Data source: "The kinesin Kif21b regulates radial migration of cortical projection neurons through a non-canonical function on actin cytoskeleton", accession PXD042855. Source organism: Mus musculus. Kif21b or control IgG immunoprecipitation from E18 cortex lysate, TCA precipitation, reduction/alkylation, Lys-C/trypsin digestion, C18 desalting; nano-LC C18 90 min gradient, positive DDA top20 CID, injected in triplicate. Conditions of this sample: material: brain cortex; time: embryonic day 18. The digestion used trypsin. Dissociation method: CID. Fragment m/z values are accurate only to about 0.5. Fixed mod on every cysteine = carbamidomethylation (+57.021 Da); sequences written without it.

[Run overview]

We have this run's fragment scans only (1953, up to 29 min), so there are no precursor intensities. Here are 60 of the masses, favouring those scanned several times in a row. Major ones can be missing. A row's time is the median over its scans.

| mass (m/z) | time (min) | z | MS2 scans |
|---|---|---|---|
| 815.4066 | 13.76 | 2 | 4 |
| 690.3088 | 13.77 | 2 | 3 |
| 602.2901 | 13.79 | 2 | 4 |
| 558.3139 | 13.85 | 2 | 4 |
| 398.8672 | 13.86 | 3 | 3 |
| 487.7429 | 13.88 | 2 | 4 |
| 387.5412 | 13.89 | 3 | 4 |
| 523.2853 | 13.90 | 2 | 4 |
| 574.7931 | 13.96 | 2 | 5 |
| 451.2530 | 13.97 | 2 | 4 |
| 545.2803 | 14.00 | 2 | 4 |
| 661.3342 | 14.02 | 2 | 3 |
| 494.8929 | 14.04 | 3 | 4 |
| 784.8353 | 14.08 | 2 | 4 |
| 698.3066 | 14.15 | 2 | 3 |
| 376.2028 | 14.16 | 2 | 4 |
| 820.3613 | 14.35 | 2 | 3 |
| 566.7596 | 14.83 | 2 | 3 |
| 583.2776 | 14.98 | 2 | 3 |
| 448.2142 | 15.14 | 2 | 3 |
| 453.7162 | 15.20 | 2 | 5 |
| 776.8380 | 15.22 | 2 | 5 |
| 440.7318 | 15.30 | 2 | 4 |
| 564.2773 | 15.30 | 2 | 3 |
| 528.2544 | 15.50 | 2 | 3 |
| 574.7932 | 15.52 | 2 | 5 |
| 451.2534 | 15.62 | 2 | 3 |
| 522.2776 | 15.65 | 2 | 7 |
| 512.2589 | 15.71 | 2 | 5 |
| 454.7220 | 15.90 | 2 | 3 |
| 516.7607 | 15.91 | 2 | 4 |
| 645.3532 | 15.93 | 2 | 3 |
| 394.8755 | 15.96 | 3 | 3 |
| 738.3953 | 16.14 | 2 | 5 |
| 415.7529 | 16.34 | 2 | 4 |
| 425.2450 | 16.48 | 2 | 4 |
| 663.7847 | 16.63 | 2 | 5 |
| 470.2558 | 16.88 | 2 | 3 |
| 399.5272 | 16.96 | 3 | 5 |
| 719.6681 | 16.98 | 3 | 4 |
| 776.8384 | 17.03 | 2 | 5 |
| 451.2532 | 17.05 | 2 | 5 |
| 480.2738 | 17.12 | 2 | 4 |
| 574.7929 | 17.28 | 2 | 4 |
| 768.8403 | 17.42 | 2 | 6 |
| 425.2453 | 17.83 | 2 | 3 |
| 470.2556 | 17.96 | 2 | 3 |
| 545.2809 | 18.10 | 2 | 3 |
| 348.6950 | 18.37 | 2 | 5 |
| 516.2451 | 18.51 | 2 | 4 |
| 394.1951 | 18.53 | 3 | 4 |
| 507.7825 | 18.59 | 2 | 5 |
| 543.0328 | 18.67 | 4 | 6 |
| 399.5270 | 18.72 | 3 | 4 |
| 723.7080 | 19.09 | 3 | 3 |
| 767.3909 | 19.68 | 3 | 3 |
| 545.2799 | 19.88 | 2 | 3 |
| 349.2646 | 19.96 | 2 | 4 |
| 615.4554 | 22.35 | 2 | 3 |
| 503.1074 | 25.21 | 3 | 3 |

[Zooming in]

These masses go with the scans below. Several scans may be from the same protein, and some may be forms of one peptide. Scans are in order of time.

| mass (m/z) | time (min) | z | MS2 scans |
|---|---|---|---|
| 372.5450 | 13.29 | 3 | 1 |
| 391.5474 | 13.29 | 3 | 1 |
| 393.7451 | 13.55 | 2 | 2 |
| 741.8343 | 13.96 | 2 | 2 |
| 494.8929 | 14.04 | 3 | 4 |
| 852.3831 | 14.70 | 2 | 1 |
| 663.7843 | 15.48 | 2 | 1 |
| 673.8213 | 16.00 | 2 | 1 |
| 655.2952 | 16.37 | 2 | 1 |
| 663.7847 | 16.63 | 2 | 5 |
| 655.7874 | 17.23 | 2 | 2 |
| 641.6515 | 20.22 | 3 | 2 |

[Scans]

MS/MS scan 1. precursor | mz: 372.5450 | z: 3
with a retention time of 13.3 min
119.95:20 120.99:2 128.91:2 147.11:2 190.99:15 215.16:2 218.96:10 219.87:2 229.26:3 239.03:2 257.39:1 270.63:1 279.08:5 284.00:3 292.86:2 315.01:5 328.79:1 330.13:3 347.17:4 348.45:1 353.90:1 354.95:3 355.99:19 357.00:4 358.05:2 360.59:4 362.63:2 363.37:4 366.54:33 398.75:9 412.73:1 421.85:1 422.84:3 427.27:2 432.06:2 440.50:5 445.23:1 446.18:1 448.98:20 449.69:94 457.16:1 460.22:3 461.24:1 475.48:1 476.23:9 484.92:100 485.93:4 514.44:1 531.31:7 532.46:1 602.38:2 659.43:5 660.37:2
Annotated peaks: 484.92 y10^2, 449.69 y9^2, 366.54 parent-H2O^3, 119.95 immonium F, 190.99 a2, 218.96 b2, 398.75 y8^2, 531.31 y5, 659.43 y7, 347.17 y3, 460.22 y4, 660.37 y7 iso1, 532.46 y5 iso1, 461.24 y4 iso1
First choice: FATHGAALTVK (0.99)
From: Paraspeckle component 1 (Pspc1, Q8R326)

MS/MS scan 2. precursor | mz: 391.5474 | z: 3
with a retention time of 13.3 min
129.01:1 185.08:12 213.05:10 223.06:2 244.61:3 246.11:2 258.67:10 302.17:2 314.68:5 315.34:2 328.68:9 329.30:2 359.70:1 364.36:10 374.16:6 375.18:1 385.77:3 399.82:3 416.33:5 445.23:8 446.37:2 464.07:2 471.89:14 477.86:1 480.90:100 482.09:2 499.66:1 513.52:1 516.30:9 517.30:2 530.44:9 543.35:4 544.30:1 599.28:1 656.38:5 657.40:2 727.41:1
Annotated peaks: 364.36 b7^2, 328.68 b6^2, 656.38 b6, 543.35 b5, 385.77 parent-H2O^3, 399.82 b8^2, 657.40 b6 iso1, 544.30 b5 iso1, 727.41 b7
First choice: KEGDLLAAQ[Deamidated]AR (0.70) or KEGDLLAAQAR isolated at M+1 (0.05)
The 1 Da shift has two readings: isotope or deamidation.
From: Prelamin-A/C (Lmna, P48678), if the peptide is right

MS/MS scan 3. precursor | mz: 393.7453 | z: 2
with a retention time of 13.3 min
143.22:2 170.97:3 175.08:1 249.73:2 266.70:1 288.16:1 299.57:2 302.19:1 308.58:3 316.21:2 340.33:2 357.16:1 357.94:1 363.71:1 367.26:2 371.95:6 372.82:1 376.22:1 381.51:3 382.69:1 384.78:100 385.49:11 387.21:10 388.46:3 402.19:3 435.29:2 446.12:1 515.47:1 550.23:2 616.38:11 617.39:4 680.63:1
Annotated peaks: 384.78 parent-H2O^2, 616.38 y5, 617.39 y5 iso1, 170.97 b2, 402.19 y3, 308.58 y5^2
First choice: AVITVQR (0.50)

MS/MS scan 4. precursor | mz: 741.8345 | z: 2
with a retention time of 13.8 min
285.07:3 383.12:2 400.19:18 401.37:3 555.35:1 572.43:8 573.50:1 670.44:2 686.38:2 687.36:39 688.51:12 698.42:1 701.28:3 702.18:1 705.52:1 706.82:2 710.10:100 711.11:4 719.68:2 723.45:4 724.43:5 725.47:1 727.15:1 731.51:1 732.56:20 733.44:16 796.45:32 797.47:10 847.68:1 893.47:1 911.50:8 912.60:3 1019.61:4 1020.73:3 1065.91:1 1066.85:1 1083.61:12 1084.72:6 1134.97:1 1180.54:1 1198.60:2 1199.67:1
Annotated peaks: 687.36 b6, 796.45 y6, 732.56 parent-H2O^2, 400.19 b3, 688.51 b6 iso1, 1083.61 y9, 797.47 y6 iso1, 572.43 b5, 911.50 y7, 1084.72 y9 iso1, 401.37 b3 iso1, 912.60 y7 iso1, 383.12 b3-NH3, 573.50 b5 iso1
First choice: RQN[Deamidated]GDDPLM[Oxidation]TYR (0.80)
From: Prelamin-A/C (Lmna, P48678), if the peptide is right

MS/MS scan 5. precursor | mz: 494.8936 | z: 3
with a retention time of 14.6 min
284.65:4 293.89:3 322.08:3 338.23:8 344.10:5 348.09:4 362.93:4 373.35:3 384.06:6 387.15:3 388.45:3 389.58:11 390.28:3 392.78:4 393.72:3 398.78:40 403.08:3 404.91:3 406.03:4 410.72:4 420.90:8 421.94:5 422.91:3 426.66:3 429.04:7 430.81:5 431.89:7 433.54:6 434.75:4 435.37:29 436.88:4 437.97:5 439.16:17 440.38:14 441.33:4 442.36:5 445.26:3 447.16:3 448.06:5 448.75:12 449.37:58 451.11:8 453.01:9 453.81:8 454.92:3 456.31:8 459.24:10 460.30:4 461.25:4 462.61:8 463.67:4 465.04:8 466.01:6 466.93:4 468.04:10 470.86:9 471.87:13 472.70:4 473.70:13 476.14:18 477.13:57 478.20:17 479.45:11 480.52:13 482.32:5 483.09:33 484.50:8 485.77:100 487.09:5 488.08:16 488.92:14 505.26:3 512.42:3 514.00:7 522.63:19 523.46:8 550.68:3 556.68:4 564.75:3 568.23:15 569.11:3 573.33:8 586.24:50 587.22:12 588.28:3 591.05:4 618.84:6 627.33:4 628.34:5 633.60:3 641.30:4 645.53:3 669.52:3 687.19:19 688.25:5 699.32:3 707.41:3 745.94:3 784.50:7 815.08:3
Annotated peaks: 449.37 b8^2, 586.24 y4, 398.78 y6^2, 687.19 b6, 522.63 b9^2, 439.16 y3, 568.23 y4-H2O, 587.22 y4 iso1, 338.23 y2, 456.31 y7^2, 688.25 b6 iso1, 699.32 y5, 569.11 y4-H2O iso1
First choice: RQN[Deamidated]GDDPLM[Oxidation]TYR (0.85) or RQ[Deamidated]NGDDPLM[Oxidation]TYR (0.10)
Same sequence; the site is what is uncertain.
From: Prelamin-A/C (Lmna, P48678)

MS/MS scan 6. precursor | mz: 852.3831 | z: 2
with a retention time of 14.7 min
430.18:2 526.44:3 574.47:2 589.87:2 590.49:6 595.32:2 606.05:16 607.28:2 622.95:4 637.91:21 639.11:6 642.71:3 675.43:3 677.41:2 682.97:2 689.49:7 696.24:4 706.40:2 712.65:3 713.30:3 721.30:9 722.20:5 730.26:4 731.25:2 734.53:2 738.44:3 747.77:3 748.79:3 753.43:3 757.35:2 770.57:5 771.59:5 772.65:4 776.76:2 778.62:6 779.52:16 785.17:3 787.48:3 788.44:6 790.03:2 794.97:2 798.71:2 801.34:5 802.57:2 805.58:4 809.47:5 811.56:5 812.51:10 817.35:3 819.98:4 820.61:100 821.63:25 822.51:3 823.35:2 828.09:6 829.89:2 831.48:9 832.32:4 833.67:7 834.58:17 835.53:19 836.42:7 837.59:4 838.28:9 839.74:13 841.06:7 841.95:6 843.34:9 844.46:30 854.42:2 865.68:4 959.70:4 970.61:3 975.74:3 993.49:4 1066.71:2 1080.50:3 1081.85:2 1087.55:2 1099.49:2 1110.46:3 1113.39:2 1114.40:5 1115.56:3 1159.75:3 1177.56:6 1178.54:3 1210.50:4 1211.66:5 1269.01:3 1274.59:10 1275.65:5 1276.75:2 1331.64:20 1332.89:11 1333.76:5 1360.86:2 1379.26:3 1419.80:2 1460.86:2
Annotated peaks: 637.91 y12^2, 1331.64 y13, 1274.59 y12, 721.30 y14-H2O^2, 843.34 parent-H2O^2, 1177.56 y11, 1275.65 y12 iso1, 1211.66 b12, 1114.40 b11, 993.49 y9, 1178.54 y11 iso1, 1115.56 b11 iso1, 1080.50 y10, 970.61 b9, 677.41 y6, 430.18 b4
First choice: FPQGPPSQMGSPM[Oxidation]GNR (0.98)
From: Paraspeckle component 1 (Pspc1, Q8R326)

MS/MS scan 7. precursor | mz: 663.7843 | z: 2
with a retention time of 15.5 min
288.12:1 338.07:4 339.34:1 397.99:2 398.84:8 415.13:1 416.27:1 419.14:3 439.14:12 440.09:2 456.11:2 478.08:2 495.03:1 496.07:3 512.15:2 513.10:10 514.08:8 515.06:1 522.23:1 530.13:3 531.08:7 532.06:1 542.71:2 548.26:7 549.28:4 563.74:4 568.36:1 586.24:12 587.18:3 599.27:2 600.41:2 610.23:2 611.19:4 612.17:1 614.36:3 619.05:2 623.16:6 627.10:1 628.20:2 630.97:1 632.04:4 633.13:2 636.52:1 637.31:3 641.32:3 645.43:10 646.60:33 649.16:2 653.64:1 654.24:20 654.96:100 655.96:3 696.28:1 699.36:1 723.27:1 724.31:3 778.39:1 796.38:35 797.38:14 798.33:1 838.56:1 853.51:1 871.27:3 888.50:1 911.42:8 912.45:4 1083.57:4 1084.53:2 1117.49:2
Compared with scan 5, the neutral mass is about 156.10 Da lighter. Shared peaks include that scan's y2, y3 and y4. Shifted by that mass: scan 5's b6 to 531.08 (b5 here).
Annotated peaks: 654.96 parent-H2O^2, 796.38 y6, 797.38 y6 iso1, 439.14 y3, 586.24 y4, 513.10 b5-H2O, 911.42 y7, 531.08 b5, 338.07 y2, 1083.57 y9, 912.45 y7 iso1, 611.19 b6-NH3, 724.31 b7-NH3, 587.18 y4 iso1, 871.27 b8-NH3, 397.99 b4-H2O, 440.09 y3 iso1, 1084.53 y9 iso1, 532.06 b5 iso1, 612.17 b6-NH3 iso1
First choice: QN[Deamidated]GDDPLM[Oxidation]TYR (0.55) or Q[Deamidated]NGDDPLM[Oxidation]TYR (0.40)
Same sequence; the site is what is uncertain.
From: Prelamin-A/C (Lmna, P48678)

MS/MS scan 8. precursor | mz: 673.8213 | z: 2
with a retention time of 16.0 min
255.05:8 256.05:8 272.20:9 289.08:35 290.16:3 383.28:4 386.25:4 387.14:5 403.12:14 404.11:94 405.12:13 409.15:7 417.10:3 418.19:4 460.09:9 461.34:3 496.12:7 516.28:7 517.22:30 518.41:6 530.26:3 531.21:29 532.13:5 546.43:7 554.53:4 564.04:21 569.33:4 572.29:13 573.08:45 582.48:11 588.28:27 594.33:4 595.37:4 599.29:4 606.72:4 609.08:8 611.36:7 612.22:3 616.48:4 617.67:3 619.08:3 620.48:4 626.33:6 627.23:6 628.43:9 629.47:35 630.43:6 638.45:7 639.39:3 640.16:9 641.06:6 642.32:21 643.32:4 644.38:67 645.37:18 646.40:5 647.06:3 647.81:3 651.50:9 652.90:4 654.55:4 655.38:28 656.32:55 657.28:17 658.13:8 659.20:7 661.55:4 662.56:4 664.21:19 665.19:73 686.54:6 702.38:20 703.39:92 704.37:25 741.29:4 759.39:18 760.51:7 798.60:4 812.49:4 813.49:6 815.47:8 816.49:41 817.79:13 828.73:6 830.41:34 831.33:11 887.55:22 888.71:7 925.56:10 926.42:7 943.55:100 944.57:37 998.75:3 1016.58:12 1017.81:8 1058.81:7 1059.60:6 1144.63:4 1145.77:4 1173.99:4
Annotated peaks: 943.55 b9, 404.11 y3, 703.39 y6, 665.19 parent-H2O^2, 644.38 b6, 573.08 y10^2, 816.49 y7, 944.57 b9 iso1, 289.08 y2, 830.41 b8, 517.22 y4, 531.21 b5, 588.28 y5, 704.37 y6 iso1, 887.55 y8, 759.39 b7, 645.37 b6 iso1, 405.12 y3 iso1, 1016.58 y9, 831.33 b8 iso1, 925.56 b9-H2O, 460.09 b4, 272.20 y2-NH3, 888.71 y8 iso1, 760.51 b7 iso1, 626.33 b6-H2O, 518.41 y4 iso1, 532.13 b5 iso1, 812.49 b8-H2O, 386.25 y3-H2O, 1144.63 y10, 741.29 b7-H2O
First choice: AMQEAIDAIN[Deamidated]NR (0.90) or AMQEAIDAINN[Deamidated]R (0.10)
Same sequence; the site is what is uncertain.
From: Kinesin-like protein KIF21B (Kif21b, Q9QXL1)

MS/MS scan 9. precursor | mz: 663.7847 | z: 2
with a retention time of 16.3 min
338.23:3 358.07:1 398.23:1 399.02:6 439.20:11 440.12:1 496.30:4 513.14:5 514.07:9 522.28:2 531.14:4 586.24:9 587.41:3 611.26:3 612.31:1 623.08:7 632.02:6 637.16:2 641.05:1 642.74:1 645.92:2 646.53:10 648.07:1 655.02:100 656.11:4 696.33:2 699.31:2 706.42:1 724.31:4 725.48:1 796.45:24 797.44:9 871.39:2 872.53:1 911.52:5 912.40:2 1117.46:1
Against scan 5, this peptide measures about 156.10 Da lighter. Recurring here: scan 5's y2, y3, y4 and y5. Moved by the same mass: that scan's b6 to 531.14 (b5 here).
Annotated peaks: 655.02 parent-H2O^2, 796.45 y6, 439.20 y3, 586.24 y4, 514.07 b5-NH3, 797.44 y6 iso1, 399.02 b4-NH3, 911.52 y7, 513.14 b5-H2O, 531.14 b5, 724.31 b7-NH3, 611.26 b6-NH3, 587.41 y4 iso1, 338.23 y2, 871.39 b8-NH3, 912.40 y7 iso1, 699.31 y5, 872.53 b8-NH3 iso1, 440.12 y3 iso1, 612.31 b6-NH3 iso1, 725.48 b7-NH3 iso1
First choice: QN[Deamidated]GDDPLM[Oxidation]TYR (0.90)
From: Prelamin-A/C (Lmna, P48678)

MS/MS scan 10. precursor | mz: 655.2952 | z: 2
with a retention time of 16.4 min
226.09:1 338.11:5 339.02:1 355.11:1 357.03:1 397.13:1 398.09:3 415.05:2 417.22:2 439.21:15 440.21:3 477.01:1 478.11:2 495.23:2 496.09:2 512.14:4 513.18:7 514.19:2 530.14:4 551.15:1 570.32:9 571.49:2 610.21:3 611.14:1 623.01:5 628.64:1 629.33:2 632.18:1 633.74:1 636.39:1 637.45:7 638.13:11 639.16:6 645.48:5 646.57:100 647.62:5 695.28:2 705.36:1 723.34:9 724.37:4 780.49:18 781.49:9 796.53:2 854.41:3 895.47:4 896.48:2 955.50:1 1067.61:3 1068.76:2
Annotated peaks: 646.57 parent-H2O^2, 780.49 y6, 439.21 y3, 570.32 y4, 723.34 b7-NH3, 781.49 y6 iso1, 513.18 b5-NH3, 338.11 y2, 512.14 b5-H2O, 724.37 b7-NH3 iso1, 895.47 y7, 530.14 b5, 440.21 y3 iso1, 1067.61 y9, 854.41 b8-NH3, 398.09 b4-NH3, 610.21 b6-NH3, 571.49 y4 iso1, 896.48 y7 iso1, 415.05 b4, 514.19 b5-NH3 iso1, 1068.76 y9 iso1, 611.14 b6-NH3 iso1
First choice: QNGDDPLMTYR (0.99)
From: Prelamin-A/C (Lmna, P48678)

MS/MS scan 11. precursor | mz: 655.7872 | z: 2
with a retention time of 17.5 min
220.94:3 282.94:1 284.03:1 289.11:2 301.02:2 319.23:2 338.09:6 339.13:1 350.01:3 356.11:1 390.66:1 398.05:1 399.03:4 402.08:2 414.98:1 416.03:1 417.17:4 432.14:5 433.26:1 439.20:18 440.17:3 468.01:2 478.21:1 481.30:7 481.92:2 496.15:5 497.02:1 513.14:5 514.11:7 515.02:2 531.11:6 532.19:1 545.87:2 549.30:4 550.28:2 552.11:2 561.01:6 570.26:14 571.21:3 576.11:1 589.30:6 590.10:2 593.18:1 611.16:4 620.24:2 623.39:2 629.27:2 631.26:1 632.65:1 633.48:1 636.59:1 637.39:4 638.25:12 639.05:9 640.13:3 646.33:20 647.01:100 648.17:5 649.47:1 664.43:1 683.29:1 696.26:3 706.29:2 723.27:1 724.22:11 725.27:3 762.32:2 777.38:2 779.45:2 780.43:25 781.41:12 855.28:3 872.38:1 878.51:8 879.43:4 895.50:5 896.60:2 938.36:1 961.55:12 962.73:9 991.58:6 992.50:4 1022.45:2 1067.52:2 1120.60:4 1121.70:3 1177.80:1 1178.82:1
Against scan 10, the neutral mass is about 0.98 Da heavier. The peaks in common include scan 10's y2, y3, y4, y6, y7 and y9.
Annotated peaks: 647.01 parent-H2O^2, 780.43 y6, 439.20 y3, 570.26 y4, 781.41 y6 iso1, 724.22 b7-NH3, 514.11 b5-NH3, 338.09 y2, 531.11 b5, 513.14 b5-H2O, 895.50 y7, 399.03 b4-NH3, 611.16 b6-NH3, 571.21 y4 iso1, 440.17 y3 iso1, 725.27 b7-NH3 iso1, 855.28 b8-NH3, 1067.52 y9, 896.60 y7 iso1, 301.02 b3, 762.32 y6-H2O, 515.02 b5-NH3 iso1, 532.19 b5 iso1
First choice: QN[Deamidated]GDDPLMTYR (0.95)
From: Prelamin-A/C (Lmna, P48678)

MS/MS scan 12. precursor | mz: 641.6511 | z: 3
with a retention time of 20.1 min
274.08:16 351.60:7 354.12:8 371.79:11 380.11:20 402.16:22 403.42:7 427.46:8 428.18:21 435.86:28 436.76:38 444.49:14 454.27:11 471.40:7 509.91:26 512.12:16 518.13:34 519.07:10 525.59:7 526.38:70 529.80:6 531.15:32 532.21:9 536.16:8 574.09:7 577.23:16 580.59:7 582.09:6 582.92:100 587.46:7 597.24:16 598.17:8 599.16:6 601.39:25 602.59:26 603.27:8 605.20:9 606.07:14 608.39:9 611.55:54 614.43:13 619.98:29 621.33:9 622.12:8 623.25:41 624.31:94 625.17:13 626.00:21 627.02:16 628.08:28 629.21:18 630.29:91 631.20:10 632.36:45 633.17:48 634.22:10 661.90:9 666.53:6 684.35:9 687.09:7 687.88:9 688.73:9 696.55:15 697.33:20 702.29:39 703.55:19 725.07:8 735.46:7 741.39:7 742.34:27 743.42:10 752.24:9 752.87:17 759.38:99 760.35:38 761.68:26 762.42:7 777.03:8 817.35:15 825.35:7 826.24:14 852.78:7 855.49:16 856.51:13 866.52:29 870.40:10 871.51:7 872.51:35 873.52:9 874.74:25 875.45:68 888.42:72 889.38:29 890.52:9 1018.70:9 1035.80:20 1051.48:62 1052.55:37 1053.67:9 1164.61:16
Annotated peaks: 888.42 y8 or b7, 632.36 b5 or b10^2, 518.13 y9^2 or b8^2, 742.34 b6-H2O, 743.42 b6-H2O iso1, 870.40 b7-H2O or y8-H2O, 603.27 y5, 582.09 y10^2
First choice: LLEYLKQM[Oxidation]MPGSDPER (0.45) or LLEYLKQMM[Oxidation]PGSDPER (0.30)
Same sequence; the site is what is uncertain.
From: Ral guanine nucleotide dissociation stimulator-like 1 (Rgl1, Q60695), if the peptide is right

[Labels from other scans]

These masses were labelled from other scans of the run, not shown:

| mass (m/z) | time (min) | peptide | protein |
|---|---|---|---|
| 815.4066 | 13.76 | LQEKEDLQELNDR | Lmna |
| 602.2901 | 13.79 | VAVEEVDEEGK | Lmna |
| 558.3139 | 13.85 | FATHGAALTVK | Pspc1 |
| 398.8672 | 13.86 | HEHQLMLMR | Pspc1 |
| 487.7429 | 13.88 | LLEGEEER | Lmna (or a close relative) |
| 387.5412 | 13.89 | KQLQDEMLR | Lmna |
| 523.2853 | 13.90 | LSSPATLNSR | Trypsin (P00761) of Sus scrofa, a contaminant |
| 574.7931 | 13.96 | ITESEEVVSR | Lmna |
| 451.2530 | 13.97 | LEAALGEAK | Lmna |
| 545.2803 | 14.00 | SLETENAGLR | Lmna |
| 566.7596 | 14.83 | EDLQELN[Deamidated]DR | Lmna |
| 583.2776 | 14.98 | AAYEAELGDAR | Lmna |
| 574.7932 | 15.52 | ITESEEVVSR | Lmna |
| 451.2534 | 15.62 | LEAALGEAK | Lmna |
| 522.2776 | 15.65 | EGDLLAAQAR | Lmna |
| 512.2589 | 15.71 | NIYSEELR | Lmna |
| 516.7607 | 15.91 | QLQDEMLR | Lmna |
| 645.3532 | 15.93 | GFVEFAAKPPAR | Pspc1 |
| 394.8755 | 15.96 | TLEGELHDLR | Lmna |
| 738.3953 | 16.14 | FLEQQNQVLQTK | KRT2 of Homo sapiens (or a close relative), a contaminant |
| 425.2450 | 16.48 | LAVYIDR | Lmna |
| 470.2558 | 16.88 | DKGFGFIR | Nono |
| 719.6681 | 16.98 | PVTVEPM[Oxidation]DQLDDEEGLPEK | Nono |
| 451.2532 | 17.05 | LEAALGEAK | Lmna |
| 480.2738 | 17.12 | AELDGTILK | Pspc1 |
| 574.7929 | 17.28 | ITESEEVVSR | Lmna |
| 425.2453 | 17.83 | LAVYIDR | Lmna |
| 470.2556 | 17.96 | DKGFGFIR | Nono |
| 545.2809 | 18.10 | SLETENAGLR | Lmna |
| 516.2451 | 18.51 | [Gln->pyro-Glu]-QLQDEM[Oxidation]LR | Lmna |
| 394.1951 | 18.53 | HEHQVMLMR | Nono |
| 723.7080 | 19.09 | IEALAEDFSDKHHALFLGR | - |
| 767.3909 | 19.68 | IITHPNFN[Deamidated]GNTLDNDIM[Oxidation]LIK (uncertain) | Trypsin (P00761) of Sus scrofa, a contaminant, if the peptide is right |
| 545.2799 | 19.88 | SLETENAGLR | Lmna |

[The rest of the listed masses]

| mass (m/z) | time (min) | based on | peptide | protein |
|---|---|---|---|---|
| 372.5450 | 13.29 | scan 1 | FATHGAALTVK | Pspc1 |
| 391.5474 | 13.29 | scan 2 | KEGDLLAAQ[Deamidated]AR (uncertain) | Lmna, if the peptide is right |
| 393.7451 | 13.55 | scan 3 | AVITVQR (uncertain) | - |
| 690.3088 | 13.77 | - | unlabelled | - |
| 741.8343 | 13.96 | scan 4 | RQN[Deamidated]GDDPLM[Oxidation]TYR (uncertain) | Lmna, if the peptide is right |
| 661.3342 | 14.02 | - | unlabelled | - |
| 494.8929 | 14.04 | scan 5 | RQN[Deamidated]GDDPLM[Oxidation]TYR (site uncertain) | Lmna |
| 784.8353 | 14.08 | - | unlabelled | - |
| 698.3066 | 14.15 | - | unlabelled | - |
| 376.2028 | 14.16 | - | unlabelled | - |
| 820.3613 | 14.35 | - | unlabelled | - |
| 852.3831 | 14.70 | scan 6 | FPQGPPSQMGSPM[Oxidation]GNR | Pspc1 |
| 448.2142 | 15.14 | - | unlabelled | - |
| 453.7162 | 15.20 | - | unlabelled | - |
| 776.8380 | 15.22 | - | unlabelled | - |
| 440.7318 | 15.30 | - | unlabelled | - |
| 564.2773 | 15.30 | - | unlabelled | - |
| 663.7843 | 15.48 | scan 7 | QN[Deamidated]GDDPLM[Oxidation]TYR (site uncertain) | Lmna |
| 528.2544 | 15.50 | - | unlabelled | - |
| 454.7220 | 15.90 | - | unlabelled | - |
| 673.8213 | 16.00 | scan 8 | AMQEAIDAIN[Deamidated]NR (site uncertain) | Kif21b |
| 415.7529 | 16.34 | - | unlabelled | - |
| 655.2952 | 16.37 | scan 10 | QNGDDPLMTYR | Lmna |
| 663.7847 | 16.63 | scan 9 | QN[Deamidated]GDDPLM[Oxidation]TYR | Lmna |
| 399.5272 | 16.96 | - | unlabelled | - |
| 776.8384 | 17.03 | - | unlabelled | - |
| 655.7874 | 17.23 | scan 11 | QN[Deamidated]GDDPLMTYR | Lmna |
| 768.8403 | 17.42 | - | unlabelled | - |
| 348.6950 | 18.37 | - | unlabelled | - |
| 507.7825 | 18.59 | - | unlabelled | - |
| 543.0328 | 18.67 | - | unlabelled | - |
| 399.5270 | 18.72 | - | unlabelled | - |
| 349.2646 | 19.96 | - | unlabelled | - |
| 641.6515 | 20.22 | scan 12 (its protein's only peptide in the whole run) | LLEYLKQM[Oxidation]MPGSDPER (only a guess) | Rgl1, if the peptide is right (rests on one peptide) |
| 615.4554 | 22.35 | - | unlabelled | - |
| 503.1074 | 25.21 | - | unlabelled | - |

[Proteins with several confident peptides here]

- Scans 1 and 6: 2 peptides of Paraspeckle component 1 (Pspc1, Q8R326). These scans cover residues 150-160 and 467-482 of its 523 residues.
- Scans 5, 7, 9, 10 and 11: 2 peptides of Prelamin-A/C (Lmna, P48678). These scans cover residues 471-482 of its 665 residues. Scans 2 and 4 may belong here too.